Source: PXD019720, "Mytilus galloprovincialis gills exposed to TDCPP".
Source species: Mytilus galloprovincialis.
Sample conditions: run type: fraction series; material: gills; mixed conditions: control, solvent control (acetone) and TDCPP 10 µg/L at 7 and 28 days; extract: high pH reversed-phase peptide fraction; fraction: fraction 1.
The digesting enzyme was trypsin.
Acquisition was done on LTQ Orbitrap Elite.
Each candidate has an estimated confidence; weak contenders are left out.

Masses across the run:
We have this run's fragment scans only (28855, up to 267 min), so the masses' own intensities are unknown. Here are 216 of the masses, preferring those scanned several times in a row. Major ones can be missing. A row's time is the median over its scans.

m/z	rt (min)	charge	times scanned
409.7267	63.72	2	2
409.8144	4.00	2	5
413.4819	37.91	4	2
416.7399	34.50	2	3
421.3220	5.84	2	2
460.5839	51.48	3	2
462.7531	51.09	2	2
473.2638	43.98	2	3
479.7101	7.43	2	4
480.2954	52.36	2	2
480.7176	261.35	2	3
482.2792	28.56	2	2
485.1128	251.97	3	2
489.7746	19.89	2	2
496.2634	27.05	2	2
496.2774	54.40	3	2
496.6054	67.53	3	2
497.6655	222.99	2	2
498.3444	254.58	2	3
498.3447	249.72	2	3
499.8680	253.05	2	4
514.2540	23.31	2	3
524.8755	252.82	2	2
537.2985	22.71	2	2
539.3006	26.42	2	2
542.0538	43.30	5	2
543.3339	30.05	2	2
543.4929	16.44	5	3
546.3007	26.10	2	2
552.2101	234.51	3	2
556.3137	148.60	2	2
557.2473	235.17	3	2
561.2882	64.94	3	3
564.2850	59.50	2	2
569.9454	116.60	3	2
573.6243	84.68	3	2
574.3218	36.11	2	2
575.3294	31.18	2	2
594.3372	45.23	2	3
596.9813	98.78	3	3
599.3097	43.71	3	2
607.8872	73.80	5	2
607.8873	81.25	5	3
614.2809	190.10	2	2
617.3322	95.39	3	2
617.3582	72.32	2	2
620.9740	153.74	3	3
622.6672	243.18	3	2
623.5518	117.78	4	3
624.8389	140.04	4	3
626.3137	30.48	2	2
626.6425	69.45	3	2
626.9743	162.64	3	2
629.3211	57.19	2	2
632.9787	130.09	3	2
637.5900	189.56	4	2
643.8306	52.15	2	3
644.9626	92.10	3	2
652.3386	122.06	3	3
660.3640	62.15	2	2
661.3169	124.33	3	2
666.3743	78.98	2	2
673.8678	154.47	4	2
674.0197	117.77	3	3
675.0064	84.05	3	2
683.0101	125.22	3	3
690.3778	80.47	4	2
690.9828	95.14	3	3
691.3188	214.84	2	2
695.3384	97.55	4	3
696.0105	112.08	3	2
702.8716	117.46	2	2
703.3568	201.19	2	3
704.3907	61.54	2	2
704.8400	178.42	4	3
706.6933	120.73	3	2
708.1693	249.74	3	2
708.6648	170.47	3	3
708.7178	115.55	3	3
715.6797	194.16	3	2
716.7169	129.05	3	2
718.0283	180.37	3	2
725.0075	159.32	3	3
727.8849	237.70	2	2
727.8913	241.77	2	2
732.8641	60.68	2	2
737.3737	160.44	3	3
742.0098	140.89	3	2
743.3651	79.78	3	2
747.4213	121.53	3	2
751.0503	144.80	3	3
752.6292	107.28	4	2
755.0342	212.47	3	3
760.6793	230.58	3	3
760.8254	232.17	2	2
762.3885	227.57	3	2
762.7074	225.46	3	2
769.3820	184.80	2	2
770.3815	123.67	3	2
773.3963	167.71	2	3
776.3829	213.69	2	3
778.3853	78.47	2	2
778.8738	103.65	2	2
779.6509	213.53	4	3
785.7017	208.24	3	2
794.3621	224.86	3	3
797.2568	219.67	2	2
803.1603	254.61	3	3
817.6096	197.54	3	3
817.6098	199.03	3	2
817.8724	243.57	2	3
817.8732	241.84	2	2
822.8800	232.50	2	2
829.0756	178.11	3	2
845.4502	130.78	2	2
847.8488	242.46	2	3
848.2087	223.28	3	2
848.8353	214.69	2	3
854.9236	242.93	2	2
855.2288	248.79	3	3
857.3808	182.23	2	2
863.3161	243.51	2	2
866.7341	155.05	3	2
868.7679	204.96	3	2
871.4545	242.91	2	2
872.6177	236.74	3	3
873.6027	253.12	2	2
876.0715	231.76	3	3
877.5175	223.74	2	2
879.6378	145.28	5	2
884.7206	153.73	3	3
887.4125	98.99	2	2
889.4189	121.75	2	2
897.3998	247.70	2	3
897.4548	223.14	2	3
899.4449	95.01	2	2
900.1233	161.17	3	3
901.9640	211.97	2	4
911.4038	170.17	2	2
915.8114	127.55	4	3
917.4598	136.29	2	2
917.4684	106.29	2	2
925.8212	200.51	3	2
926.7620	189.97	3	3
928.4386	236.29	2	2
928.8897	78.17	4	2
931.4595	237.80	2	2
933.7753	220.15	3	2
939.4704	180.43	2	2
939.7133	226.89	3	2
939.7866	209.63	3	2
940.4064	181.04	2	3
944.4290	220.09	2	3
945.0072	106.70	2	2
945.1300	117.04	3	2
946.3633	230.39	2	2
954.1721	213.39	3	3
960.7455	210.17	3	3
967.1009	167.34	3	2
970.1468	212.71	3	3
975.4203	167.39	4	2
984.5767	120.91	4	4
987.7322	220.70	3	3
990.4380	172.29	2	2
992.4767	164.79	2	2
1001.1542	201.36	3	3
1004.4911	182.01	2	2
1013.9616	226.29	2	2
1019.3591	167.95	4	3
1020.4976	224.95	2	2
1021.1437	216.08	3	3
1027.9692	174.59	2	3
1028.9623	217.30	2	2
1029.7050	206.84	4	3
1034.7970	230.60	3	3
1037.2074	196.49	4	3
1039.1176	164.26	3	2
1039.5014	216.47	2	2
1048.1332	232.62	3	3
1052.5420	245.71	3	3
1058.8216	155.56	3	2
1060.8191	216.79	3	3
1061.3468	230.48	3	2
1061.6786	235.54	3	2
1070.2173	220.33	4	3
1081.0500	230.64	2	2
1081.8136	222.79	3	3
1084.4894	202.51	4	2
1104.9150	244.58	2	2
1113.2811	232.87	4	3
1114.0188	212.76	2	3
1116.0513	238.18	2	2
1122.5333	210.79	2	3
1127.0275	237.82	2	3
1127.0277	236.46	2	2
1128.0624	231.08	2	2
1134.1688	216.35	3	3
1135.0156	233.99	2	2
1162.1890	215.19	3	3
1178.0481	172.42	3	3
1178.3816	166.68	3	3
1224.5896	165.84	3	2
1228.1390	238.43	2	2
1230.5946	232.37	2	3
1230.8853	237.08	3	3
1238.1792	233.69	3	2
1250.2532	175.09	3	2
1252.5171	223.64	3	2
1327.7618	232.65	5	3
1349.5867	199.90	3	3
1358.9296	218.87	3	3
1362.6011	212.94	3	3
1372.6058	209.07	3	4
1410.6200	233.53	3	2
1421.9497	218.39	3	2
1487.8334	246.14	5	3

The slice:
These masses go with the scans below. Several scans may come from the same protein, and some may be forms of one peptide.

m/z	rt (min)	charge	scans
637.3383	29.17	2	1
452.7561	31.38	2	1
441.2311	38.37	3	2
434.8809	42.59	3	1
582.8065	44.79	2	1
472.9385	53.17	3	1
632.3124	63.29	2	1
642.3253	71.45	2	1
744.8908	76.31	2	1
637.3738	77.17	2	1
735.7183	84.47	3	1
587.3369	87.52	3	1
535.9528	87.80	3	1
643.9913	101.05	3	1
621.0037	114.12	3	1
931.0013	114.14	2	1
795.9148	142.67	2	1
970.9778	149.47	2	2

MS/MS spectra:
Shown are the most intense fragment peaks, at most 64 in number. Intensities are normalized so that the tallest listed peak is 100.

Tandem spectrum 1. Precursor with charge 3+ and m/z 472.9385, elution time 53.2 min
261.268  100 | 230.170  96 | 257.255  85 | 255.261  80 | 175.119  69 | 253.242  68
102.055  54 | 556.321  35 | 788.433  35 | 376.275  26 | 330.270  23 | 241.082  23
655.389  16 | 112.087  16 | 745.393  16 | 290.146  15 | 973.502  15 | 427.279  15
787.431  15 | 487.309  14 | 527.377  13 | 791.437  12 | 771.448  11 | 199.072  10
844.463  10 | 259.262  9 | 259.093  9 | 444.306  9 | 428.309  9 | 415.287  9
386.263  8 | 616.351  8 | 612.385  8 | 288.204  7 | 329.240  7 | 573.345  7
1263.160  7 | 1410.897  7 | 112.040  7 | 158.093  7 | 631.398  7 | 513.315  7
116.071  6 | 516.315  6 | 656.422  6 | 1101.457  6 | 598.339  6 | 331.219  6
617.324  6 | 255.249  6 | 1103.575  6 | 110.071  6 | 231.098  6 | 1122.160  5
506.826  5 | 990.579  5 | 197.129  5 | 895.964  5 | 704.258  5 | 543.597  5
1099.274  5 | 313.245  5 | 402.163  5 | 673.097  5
Labelled peaks:
- 102.055: a1
- 112.087: R-NH3 immonium
- 158.093: y1-NH3
- 175.119: y1
- 230.170: intact tag
- 288.204: y2
- 427.279: y3-NH3
- 444.306: y3
- 487.309: b2
- 598.339: b3-H2O
- 616.351: b3
- 655.389: y5-NH3
- 745.393: b4
- 973.502: b6
Proposed peptide: EK(tmt)EELDRIR (confidence 99%)
Source protein: PERQ amino acid-rich with GYF domain-containing protein (MGAL_10B014791, A0A8B6E2A2)

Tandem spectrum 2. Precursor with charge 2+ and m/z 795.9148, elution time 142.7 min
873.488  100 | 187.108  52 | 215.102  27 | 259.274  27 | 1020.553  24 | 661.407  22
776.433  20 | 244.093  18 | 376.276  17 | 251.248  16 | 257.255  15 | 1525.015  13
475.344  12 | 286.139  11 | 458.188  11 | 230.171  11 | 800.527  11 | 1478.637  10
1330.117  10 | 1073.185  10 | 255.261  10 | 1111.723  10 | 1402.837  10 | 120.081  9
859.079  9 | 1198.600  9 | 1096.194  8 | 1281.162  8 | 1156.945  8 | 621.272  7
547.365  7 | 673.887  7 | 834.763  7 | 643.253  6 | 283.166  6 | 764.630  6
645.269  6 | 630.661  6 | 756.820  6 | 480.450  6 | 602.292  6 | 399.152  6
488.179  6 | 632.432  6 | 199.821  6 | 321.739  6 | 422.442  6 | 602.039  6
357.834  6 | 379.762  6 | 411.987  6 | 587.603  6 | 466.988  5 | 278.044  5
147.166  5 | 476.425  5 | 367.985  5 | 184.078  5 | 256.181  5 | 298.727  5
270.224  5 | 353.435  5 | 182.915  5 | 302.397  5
Labelled peaks:
- 120.081: F immonium
- 187.108: a2
- 215.102: b2
- 230.171: intact tag
- 244.093: int AGD
- 286.139: b3
- 376.276: y1
- 399.152: int PDGE
- 458.188: b5
- 475.344: y2
- 661.407: y4
- 776.433: y5
- 873.488: y6
- 1020.553: y7
Proposed peptide: DVAGDIFPDGEVK(tmt) (confidence 99%)
Source protein: Glucose-6-phosphate 1-dehydrogenase (MGAL_10B052569, A0A8B6F4F8)

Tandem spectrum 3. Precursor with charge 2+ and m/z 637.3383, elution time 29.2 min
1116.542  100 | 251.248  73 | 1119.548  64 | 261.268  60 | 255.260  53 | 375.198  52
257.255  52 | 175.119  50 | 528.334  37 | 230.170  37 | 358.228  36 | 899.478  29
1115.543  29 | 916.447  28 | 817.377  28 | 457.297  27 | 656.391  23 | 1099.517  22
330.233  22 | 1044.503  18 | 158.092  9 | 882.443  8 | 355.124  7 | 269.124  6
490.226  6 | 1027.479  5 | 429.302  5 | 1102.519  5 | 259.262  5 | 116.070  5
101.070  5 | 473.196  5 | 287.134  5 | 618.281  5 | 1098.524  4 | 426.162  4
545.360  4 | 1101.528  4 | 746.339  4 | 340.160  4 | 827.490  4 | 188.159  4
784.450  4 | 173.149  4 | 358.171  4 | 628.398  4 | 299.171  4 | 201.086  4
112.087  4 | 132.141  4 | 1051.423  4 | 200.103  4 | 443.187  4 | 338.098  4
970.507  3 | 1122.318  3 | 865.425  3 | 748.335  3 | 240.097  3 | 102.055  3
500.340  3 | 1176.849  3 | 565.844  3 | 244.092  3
Labelled peaks:
- 101.070: Q immonium
- 102.055: E immonium
- 112.087: R-NH3 immonium
- 158.092: y1-NH3
- 175.119: y1
- 230.170: intact tag
- 287.134: y2-NH3
- 299.171: int VAQ
- 330.233: a1
- 358.171: y3-NH3
- 358.228: b1
- 375.198: y3
- 429.302: a2
- 443.187: int AQQD
- 457.297: b2
- 473.196: y4-NH3
- 490.226: y4
- 500.340: a3
- 528.334: b3
- 618.281: y5
- 628.398: a4
- 656.391: b4
- 746.339: y6
- 784.450: b5
- 817.377: y7
- 882.443: b6-NH3
- 899.478: b6
- 916.447: y8
- 970.507: b7
Proposed peptide: (tmt)-QVAQQDAER (confidence 99%)
Source protein: Prohibitin (MGAL_10B041228, A0A8B6G5S6)

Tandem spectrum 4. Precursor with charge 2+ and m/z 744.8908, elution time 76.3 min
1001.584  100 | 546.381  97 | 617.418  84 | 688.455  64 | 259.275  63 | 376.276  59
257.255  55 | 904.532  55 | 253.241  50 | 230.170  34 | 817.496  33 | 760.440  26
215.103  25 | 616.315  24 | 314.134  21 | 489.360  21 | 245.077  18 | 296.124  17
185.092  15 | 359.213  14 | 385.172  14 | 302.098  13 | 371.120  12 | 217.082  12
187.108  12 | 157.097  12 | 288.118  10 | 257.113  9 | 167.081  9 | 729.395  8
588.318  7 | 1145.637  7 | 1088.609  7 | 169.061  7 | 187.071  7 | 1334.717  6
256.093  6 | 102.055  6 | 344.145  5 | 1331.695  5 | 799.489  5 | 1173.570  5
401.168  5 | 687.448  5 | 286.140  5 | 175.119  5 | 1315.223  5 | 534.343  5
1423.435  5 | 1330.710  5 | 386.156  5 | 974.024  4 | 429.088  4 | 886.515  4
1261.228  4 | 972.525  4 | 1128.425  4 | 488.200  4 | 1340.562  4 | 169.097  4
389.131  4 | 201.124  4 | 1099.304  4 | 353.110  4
Labelled peaks:
- 102.055: E immonium
- 157.097: int SP-CO
- 167.081: int SP-H2O
- 169.061: int EG-H2O
- 185.092: int SP
- 187.071: int EG
- 187.108: a2
- 215.103: b2
- 217.082: int SE
- 230.170: intact tag
- 245.077: int DE
- 288.118: int SEA
- 296.124: int PSE-H2O
- 302.098: int DEG
- 314.134: int PSE
- 344.145: b3
- 376.276: y1
- 385.172: int PSEA
- 389.131: int DEGS
- 401.168: b4
- 488.200: b5
- 489.360: y2
- 546.381: y3
- 617.418: y4
- 688.455: y5
- 799.489: y6-H2O
- 817.496: y6
- 886.515: y7-H2O
- 904.532: y7
- 1001.584: y8
- 1088.609: y9
- 1145.637: y10
Proposed peptide: VDEGSPSEAAGLK(tmt) (confidence 99%)
Source protein: Na(+)/H(+) exchange regulatory cofactor NHE-RF1 (MGAL_10B090183, A0A8B6EU84)

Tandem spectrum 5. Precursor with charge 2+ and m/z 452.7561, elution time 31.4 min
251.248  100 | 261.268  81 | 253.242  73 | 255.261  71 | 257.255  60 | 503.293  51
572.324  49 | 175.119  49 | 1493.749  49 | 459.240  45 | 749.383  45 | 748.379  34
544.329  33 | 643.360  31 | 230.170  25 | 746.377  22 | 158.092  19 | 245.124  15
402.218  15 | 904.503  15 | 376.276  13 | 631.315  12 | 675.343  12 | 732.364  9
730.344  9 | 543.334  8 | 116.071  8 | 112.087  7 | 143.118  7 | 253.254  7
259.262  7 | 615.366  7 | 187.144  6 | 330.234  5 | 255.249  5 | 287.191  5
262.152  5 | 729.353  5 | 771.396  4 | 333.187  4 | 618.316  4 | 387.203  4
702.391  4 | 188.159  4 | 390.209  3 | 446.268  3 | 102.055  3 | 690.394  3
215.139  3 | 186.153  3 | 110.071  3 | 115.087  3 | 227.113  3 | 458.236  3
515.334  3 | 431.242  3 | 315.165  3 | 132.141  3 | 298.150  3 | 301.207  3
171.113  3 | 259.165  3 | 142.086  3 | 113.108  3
Labelled peaks:
- 112.087: R-NH3 immonium
- 158.092: y1-NH3
- 175.119: y1
- 230.170: intact tag
- 245.124: y2-NH3
- 262.152: y2
- 287.191: b1
- 333.187: y3
- 402.218: b2
- 431.242: a3
- 446.268: y4
- 459.240: b3
- 503.293: y5
- 544.329: a4
- 572.324: b4
- 615.366: a5
- 618.316: y6
- 643.360: b5
- 904.503: parent
Proposed peptide: (tmt)-GDGIASR (confidence 99%)
Source protein: 2-oxoisovalerate dehydrogenase subunit alpha (MGAL_10B037925, A0A8B6FVV4)

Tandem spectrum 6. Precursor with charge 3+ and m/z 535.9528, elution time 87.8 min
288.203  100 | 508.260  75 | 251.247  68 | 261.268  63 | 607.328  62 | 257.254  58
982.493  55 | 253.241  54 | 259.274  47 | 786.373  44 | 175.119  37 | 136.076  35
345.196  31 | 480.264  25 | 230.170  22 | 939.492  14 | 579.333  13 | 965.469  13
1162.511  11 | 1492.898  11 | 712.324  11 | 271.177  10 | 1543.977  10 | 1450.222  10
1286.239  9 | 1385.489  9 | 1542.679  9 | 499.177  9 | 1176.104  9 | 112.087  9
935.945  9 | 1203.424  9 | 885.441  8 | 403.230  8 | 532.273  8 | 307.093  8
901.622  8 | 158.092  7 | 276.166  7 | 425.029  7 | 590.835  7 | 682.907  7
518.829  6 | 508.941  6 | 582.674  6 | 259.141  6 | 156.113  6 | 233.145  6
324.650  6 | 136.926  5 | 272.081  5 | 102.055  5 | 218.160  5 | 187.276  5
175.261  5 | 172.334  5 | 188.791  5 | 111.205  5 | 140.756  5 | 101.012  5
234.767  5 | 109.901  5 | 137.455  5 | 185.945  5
Labelled peaks:
- 102.055: E immonium
- 112.087: R-NH3 immonium
- 136.076: Y immonium
- 158.092: y1-NH3
- 175.119: y1
- 230.170: intact tag
- 271.177: y2-NH3
- 288.203: y2
- 345.196: b1
- 403.230: y3
- 480.264: a2
- 508.260: b2
- 532.273: y4
- 579.333: a3
- 607.328: b3
- 712.324: int PVDRED
- 786.373: y6-NH3
- 885.441: y7-NH3
- 982.493: y8-NH3
Proposed peptide: (tmt)-DYVPVDREDLR (confidence 99%)
Source protein: Dynein heavy chain 1, cytosolic (MGAL_10B028898, A0A8B6BRE7)

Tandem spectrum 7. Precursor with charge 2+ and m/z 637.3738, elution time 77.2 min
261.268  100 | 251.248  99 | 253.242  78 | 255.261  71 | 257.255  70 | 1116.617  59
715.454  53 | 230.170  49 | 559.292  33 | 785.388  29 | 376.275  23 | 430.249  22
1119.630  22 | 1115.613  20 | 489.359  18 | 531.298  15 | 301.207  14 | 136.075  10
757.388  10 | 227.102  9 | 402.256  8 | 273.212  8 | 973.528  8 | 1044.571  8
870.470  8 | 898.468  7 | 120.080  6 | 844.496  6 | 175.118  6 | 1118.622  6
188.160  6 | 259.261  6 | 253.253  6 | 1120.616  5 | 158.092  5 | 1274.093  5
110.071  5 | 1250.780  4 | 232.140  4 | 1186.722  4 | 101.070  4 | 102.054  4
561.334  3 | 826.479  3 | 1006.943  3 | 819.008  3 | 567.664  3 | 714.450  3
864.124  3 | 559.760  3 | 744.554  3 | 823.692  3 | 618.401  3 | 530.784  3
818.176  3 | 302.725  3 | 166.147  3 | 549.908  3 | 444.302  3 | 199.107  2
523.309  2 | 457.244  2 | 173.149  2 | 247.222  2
Labelled peaks:
- 102.054: E immonium
- 230.170: intact tag
- 273.212: a1
- 301.207: b1
- 376.275: y1
- 402.256: a2
- 430.249: b2
- 489.359: y2
- 531.298: a3
- 559.292: b3
- 618.401: y3
- 715.454: y4
- 757.388: a5
- 785.388: b5
- 826.479: y5-H2O
- 844.496: y5
- 870.470: a6
- 898.468: b6
Proposed peptide: (tmt)-AEEPEIK(tmt) (confidence 99%)
Source protein: ATP-binding cassette, subfamily D (ALD), member 3 (MGAL_10B049495, A0A8B6FRN5)

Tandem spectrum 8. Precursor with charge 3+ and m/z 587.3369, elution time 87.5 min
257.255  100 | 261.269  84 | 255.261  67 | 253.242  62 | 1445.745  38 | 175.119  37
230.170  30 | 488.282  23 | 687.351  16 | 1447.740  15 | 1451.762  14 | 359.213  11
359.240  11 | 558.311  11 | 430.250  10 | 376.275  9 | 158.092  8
Labelled peaks:
- 158.092: y1-NH3
- 175.119: y1
- 230.170: intact tag
- 359.213: b1
- 359.240: y3
- 430.250: b2
- 488.282: y4
- 558.311: b3
- 687.351: b4
Proposed peptide: (tmt)-EAQEIK(tmt)DEAIR (confidence 99%)
Source protein: Laminin, gamma 1 (MGAL_10B079776, A0A8B6GPC6)

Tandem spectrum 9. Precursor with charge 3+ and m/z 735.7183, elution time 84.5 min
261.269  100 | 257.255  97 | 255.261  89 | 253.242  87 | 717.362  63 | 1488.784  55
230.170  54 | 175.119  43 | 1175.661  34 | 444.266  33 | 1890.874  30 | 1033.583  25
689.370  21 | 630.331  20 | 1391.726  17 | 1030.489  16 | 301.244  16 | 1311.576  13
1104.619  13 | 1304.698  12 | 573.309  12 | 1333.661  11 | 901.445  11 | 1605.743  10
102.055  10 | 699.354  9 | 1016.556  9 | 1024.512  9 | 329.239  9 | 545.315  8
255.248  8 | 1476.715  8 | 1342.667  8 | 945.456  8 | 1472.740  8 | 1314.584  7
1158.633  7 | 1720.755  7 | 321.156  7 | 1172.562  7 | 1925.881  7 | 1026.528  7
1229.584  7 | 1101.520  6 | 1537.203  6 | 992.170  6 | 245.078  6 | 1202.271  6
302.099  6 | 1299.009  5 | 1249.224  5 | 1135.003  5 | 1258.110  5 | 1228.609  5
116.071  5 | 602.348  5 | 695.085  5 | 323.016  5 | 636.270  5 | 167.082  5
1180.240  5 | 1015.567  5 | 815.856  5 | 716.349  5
Labelled peaks:
- 102.055: E immonium
- 175.119: y1
- 230.170: intact tag
- 301.244: a1
- 302.099: int DEG
- 329.239: b1
- 444.266: b2
- 545.315: a3
- 573.309: b3
- 630.331: b4
- 689.370: a5
- 699.354: b5-H2O
- 717.362: b5
- 901.445: b7
- 1015.567: y7-H2O
- 1016.556: y7-NH3
- 1030.489: b8
- 1033.583: y7
- 1101.520: b9
- 1104.619: y8
- 1158.633: y9-NH3
- 1172.562: b10
- 1175.661: y9
- 1229.584: b11
- 1304.698: y10
- 1342.667: b12
- 1391.726: y11
- 1488.784: y12
Proposed peptide: (tmt)-VDEGSPSEAAGLK(tmt)ESDR (confidence 99%)
Source protein: Na(+)/H(+) exchange regulatory cofactor NHE-RF1 (MGAL_10B090183, A0A8B6EU84)

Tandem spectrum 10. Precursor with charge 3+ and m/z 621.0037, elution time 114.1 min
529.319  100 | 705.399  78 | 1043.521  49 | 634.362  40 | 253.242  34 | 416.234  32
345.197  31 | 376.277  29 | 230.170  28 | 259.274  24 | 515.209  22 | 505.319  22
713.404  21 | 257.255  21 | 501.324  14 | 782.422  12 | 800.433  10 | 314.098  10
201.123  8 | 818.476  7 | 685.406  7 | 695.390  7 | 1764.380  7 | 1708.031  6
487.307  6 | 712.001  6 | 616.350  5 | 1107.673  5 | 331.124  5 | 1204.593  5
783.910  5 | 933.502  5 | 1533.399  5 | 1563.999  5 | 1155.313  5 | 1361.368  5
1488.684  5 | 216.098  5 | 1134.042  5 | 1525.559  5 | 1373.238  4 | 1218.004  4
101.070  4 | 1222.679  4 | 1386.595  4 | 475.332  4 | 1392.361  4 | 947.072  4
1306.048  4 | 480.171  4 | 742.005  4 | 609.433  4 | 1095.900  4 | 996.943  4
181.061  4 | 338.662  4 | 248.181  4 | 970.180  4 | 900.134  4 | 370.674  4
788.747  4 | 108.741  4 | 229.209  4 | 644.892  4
Labelled peaks:
- 101.070: Q immonium
- 216.098: int SQ
- 230.170: intact tag
- 331.124: int SQD
- 345.197: b1
- 376.277: y1
- 416.234: b2
- 487.307: y2-H2O
- 501.324: a3
- 505.319: y2
- 515.209: int PSSQD
- 529.319: b3
- 616.350: y3-H2O
- 634.362: y3
- 685.406: a5
- 695.390: b5-H2O
- 705.399: y4
- 713.404: b5
- 782.422: b6-H2O
- 800.433: b6
- 818.476: y5
- 933.502: y6
- 1043.521: b8
Proposed peptide: (tmt)-N(deam)ALPSSQDIAEEK(tmt) (confidence 99%)
Source protein: Thymosin beta (MGAL_10B004180, A0A8B6DFA7)

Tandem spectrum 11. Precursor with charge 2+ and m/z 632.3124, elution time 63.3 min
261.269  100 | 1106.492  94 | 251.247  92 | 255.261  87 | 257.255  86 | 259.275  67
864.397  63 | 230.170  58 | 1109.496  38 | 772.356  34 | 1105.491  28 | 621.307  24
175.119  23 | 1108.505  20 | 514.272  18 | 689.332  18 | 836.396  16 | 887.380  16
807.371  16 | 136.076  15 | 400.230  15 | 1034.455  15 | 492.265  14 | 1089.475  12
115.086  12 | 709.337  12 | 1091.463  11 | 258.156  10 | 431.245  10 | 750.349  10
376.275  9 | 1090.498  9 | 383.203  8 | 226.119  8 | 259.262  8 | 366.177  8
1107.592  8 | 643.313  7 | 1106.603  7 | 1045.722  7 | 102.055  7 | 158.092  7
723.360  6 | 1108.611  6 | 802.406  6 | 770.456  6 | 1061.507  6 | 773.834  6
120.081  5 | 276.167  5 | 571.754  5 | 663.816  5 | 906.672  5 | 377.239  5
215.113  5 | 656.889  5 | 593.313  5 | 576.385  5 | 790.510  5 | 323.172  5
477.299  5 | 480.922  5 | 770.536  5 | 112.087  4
Labelled peaks:
- 102.055: E immonium
- 112.087: R-NH3 immonium
- 120.081: F immonium
- 158.092: y1-NH3
- 175.119: y1
- 230.170: intact tag
- 377.239: b1
- 383.203: y3-NH3
- 400.230: y3
- 492.265: b2
- 514.272: y5
- 593.313: a3
- 621.307: b3
- 643.313: y6
- 750.349: b4
- 772.356: y7
- 807.371: b5
- 836.396: a6
- 864.397: b6
- 887.380: y8
Proposed peptide: (tmt)-FDEEGGPQR (confidence 99%)
Source protein: PERQ amino acid-rich with GYF domain-containing protein (MGAL_10B014791, A0A8B6E2A2)

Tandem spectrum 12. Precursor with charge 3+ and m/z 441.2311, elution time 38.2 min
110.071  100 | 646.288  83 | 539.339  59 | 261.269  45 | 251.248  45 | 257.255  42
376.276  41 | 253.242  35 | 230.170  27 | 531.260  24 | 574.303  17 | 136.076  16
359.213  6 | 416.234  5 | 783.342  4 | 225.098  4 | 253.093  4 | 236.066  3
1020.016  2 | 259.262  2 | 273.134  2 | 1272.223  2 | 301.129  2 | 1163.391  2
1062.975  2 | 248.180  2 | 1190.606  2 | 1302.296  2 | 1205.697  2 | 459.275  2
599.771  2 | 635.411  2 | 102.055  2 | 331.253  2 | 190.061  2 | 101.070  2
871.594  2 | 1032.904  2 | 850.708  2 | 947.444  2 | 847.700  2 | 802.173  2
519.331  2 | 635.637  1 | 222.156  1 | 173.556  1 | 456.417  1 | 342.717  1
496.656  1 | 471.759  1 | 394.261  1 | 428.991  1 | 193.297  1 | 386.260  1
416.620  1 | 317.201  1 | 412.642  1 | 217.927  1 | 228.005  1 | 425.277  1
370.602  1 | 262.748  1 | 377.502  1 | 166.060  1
Labelled peaks:
- 102.055: E immonium
- 110.071: H immonium
- 136.076: Y immonium
- 225.098: int DH-CO
- 230.170: intact tag
- 253.093: int DH
- 273.134: int HY-CO
- 301.129: int HY
- 359.213: b1
- 376.276: y1
- 416.234: b2
- 531.260: b3
- 539.339: y2
- 646.288: b4
- 783.342: b5
Proposed peptide: (tmt)-EGDDHYK(tmt) (confidence 99%)
Source protein: Na(+)/H(+) exchange regulatory cofactor NHE-RF1 (MGAL_10B090183, A0A8B6EU84)

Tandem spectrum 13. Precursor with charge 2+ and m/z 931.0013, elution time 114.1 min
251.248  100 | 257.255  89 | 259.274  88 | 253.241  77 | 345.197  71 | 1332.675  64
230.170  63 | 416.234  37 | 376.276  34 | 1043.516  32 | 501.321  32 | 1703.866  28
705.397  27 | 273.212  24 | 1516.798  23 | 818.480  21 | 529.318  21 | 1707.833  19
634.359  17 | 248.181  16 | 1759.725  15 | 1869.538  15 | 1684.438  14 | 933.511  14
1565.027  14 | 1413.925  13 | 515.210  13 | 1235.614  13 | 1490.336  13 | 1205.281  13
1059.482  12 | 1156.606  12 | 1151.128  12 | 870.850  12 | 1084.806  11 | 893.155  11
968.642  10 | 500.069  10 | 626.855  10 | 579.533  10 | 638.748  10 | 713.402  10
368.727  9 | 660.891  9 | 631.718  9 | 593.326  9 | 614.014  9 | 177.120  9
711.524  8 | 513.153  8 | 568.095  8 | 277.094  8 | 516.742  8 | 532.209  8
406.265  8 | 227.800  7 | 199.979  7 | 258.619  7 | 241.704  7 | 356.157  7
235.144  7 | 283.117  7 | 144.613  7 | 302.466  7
The same neutral mass as scan 10, at another charge and at about the same time. Shared peaks include that scan's b3, b5, b8, y1, y3, y4, y5 and y6.
Labelled peaks:
- 230.170: intact tag
- 345.197: b1
- 376.276: y1
- 416.234: b2
- 501.321: a3
- 515.210: int PSSQD
- 529.318: b3
- 634.359: y3
- 705.397: y4
- 713.402: b5
- 818.480: y5
- 933.511: y6
- 1043.516: b8
- 1156.606: b9
- 1235.614: y9
- 1332.675: y10
- 1516.798: y12
Proposed peptide: (tmt)-N(deam)ALPSSQDIAEEK(tmt) (confidence 99%)
Source protein: Thymosin beta (MGAL_10B004180, A0A8B6DFA7)

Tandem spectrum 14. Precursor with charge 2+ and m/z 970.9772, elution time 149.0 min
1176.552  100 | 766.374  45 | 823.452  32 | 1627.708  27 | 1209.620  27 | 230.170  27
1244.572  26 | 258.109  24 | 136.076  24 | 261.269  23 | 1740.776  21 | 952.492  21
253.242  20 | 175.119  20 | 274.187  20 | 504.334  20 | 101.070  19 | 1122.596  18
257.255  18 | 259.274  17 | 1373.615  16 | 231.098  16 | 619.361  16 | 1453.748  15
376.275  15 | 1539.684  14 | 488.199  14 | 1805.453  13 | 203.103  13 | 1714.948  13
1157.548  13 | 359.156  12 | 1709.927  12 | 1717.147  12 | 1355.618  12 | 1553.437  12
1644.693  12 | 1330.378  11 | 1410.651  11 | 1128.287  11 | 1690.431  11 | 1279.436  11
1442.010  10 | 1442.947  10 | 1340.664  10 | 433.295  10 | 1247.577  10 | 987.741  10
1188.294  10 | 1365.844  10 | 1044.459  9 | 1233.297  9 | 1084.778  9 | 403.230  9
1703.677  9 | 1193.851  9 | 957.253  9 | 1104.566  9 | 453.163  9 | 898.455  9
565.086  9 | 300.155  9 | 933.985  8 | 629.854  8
Labelled peaks:
- 101.070: Q immonium
- 203.103: a2
- 230.170: intact tag
- 231.098: b2
- 300.155: int GIE
- 359.156: b3
- 376.275: y1
- 433.295: y2
- 488.199: b4
- 504.334: y3
- 619.361: y4
- 823.452: y6
- 952.492: y7
- 1122.596: y9
- 1209.620: y10
- 1340.664: y11
- 1453.748: y12
Proposed peptide: TEQELMSGIEGFDAGK(tmt) (confidence 99%)
Source protein: Thymosin beta (MGAL_10B004180, A0A8B6DFA7)

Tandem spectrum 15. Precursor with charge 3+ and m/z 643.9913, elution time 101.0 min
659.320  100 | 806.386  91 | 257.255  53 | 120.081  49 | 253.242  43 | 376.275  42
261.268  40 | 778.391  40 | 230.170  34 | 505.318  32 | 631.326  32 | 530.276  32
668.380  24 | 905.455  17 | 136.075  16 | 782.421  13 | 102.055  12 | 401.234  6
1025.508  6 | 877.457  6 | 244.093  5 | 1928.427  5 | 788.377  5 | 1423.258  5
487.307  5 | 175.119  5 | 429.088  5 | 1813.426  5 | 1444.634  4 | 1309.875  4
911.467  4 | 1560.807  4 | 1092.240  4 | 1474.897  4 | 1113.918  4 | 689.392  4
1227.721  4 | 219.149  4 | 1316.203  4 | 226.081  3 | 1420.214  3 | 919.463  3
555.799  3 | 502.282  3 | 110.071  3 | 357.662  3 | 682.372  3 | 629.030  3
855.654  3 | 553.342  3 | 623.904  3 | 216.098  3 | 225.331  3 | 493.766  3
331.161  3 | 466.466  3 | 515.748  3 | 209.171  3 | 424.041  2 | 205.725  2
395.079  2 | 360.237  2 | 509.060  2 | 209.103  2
Labelled peaks:
- 102.055: E immonium
- 120.081: F immonium
- 136.075: Y immonium
- 216.098: int NE-CO
- 226.081: int NE-H2O
- 230.170: intact tag
- 244.093: int NE
- 376.275: y1
- 401.234: b2
- 487.307: y2-H2O
- 502.282: a3
- 505.318: y2
- 530.276: b3
- 631.326: a4
- 659.320: b4
- 668.380: y3
- 778.391: a5
- 782.421: y4
- 788.377: b5-H2O
- 806.386: b5
- 877.457: a6
- 905.455: b6
- 911.467: y5
- 1025.508: y6
Proposed peptide: (tmt)-GNEEFVNENYEK(tmt) (confidence 99%)
Source protein: Suppressor of G2 allele of SKP1 (MGAL_10B030824, A0A8B6CGZ7)

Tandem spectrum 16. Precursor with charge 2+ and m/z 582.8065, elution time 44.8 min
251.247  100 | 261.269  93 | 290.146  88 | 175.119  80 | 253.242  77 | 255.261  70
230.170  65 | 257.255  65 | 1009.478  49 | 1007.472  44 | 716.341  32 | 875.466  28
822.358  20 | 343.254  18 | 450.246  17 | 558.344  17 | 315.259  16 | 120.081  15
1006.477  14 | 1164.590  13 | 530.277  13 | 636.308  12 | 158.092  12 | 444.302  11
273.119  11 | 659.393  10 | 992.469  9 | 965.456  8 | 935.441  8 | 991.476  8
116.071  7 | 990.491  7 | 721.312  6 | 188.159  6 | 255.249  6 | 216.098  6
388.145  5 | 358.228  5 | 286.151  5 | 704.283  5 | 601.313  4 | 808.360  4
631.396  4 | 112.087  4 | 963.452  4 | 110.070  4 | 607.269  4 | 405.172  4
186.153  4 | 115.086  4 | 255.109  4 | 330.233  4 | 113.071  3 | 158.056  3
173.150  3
Labelled peaks:
- 112.087: R-NH3 immonium
- 158.092: y1-NH3
- 175.119: y1
- 230.170: intact tag
- 273.119: y2-NH3
- 290.146: y2
- 315.259: a1
- 343.254: b1
- 388.145: y3-NH3
- 405.172: y3
- 444.302: b2
- 558.344: b3
- 607.269: y5
- 631.396: a4
- 659.393: b4
- 704.283: y6-NH3
- 721.312: y6
- 822.358: y7
- 875.466: b6
- 990.491: b7
Proposed peptide: (tmt)-LTNTTDDR (confidence 99%)
Source protein: U-box domain-containing protein (MGAL_10B000890, A0A8B6HT28)
Probably co-isolated: (tmt)-QGDADFQR [z=2] - y3 450.246, b3 530.277, b4 601.313, y5 636.308, b5 716.341, y7 808.360

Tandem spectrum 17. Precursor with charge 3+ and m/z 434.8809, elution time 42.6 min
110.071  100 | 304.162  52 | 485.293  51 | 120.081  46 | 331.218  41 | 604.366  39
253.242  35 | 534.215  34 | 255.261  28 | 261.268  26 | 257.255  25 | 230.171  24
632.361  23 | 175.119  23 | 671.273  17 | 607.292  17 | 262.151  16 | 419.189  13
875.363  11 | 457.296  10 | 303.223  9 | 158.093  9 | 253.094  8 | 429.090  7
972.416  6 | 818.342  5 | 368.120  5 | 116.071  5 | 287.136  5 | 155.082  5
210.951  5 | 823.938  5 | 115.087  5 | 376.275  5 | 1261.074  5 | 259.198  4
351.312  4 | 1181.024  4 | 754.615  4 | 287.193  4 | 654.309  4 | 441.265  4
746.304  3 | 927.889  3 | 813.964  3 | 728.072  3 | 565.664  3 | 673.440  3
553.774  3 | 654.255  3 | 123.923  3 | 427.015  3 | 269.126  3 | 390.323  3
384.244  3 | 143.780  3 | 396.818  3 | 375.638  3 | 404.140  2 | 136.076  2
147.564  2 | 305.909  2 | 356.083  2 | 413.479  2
Labelled peaks:
- 110.071: H immonium
- 120.081: F immonium
- 155.082: int PG
- 158.093: y1-NH3
- 175.119: y1
- 230.171: intact tag
- 253.094: int HD
- 287.136: y2-NH3
- 303.223: a1
- 304.162: y2
- 331.218: b1
- 368.120: int HDD
- 419.189: y3
- 457.296: a3
- 485.293: b3
- 534.215: y4
- 604.366: a4
- 632.361: b4
- 671.273: y5
- 818.342: y6
- 875.363: y7
- 972.416: y8
Proposed peptide: (tmt)-TPGFHDDER (confidence 99%)
Source protein: DNA-(apurinic or apyrimidinic site) endonuclease (MGAL_10B004825, A0A8B6E5F8)

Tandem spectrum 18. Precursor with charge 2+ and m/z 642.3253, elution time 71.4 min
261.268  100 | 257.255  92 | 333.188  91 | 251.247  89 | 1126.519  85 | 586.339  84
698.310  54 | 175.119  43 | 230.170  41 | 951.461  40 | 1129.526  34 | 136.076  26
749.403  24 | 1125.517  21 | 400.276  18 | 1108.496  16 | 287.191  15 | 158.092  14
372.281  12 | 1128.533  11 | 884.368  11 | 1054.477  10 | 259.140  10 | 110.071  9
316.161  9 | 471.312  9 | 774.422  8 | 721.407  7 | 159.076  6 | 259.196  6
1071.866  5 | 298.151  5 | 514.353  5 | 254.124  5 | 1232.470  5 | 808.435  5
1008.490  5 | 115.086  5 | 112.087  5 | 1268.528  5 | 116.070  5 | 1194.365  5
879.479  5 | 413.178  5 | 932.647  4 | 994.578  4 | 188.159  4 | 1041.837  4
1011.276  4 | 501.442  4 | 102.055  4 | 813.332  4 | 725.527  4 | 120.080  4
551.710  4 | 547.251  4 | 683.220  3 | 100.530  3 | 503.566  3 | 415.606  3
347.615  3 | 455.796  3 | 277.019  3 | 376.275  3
Labelled peaks:
- 112.087: R-NH3 immonium
- 136.076: Y immonium
- 158.092: y1-NH3
- 159.076: int GT
- 175.119: y1
- 230.170: intact tag
- 259.140: y2-NH3
- 259.196: a1
- 287.191: b1
- 316.161: y3-NH3
- 333.188: y3
- 372.281: a2
- 400.276: b2
- 471.312: b3
- 586.339: b4
- 698.310: y6
- 721.407: a5
- 749.403: b5
- 813.332: y7
- 884.368: y8
- 951.461: b7
- 1008.490: b8
Proposed peptide: (tmt)-GIADYSDGTR (confidence 99%)
Source protein: Winged helix-turn-helix domain-containing protein (MGAL_10B088903, A0A8B6G020)

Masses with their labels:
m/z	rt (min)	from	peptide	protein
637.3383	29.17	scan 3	(tmt)-QVAQQDAER	Prohibitin (A0A8B6G5S6)
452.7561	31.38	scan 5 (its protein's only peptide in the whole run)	(tmt)-GDGIASR	2-oxoisovalerate dehydrogenase subunit alpha (A0A8B6FVV4) (rests on one peptide)
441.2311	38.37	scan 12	(tmt)-EGDDHYK(tmt)	Na(+)/H(+) exchange regulatory cofactor NHE-RF1 (A0A8B6EU84)
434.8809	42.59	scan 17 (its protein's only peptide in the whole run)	(tmt)-TPGFHDDER	DNA-(apurinic or apyrimidinic site) endonuclease (A0A8B6E5F8) (rests on one peptide)
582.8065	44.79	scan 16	(tmt)-LTNTTDDR	U-box domain-containing protein (A0A8B6HT28)
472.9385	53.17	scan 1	EK(tmt)EELDRIR	PERQ amino acid-rich with GYF domain-containing protein (A0A8B6E2A2)
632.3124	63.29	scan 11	(tmt)-FDEEGGPQR	PERQ amino acid-rich with GYF domain-containing protein (A0A8B6E2A2)
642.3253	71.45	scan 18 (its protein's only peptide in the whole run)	(tmt)-GIADYSDGTR	Winged helix-turn-helix domain-containing protein (A0A8B6G020) (rests on one peptide)
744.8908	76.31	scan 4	VDEGSPSEAAGLK(tmt)	Na(+)/H(+) exchange regulatory cofactor NHE-RF1 (A0A8B6EU84)
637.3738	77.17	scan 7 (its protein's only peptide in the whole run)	(tmt)-AEEPEIK(tmt)	ATP-binding cassette, subfamily D (ALD), member 3 (A0A8B6FRN5) (rests on one peptide)
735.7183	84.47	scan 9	(tmt)-VDEGSPSEAAGLK(tmt)ESDR	Na(+)/H(+) exchange regulatory cofactor NHE-RF1 (A0A8B6EU84)
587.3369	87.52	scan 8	(tmt)-EAQEIK(tmt)DEAIR	Laminin, gamma 1 (A0A8B6GPC6)
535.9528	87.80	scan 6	(tmt)-DYVPVDREDLR	Dynein heavy chain 1, cytosolic (A0A8B6BRE7)
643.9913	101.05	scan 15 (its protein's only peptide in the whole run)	(tmt)-GNEEFVNENYEK(tmt)	Suppressor of G2 allele of SKP1 (A0A8B6CGZ7) (rests on one peptide)
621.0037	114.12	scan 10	(tmt)-N(deam)ALPSSQDIAEEK(tmt)	Thymosin beta (A0A8B6DFA7)
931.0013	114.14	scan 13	(tmt)-N(deam)ALPSSQDIAEEK(tmt)	Thymosin beta (A0A8B6DFA7)
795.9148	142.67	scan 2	DVAGDIFPDGEVK(tmt)	Glucose-6-phosphate 1-dehydrogenase (A0A8B6F4F8)
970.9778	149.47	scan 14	TEQELMSGIEGFDAGK(tmt)	Thymosin beta (A0A8B6DFA7)

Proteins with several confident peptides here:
- Scans 1 and 11: 2 peptides of PERQ amino acid-rich with GYF domain-containing protein (MGAL_10B014791, A0A8B6E2A2). These scans cover residues 170-178 and 717-725 of its 1252 residues.
- Scans 4, 9 and 12: 3 peptides of Na(+)/H(+) exchange regulatory cofactor NHE-RF1 (MGAL_10B090183, A0A8B6EU84). These scans cover residues 42-58 and 279-285 of its 531 residues.
- Scans 10, 13 and 14: 2 peptides of Thymosin beta (MGAL_10B004180, A0A8B6DFA7). These scans cover residues 48-63 and 225-237 of its 240 residues.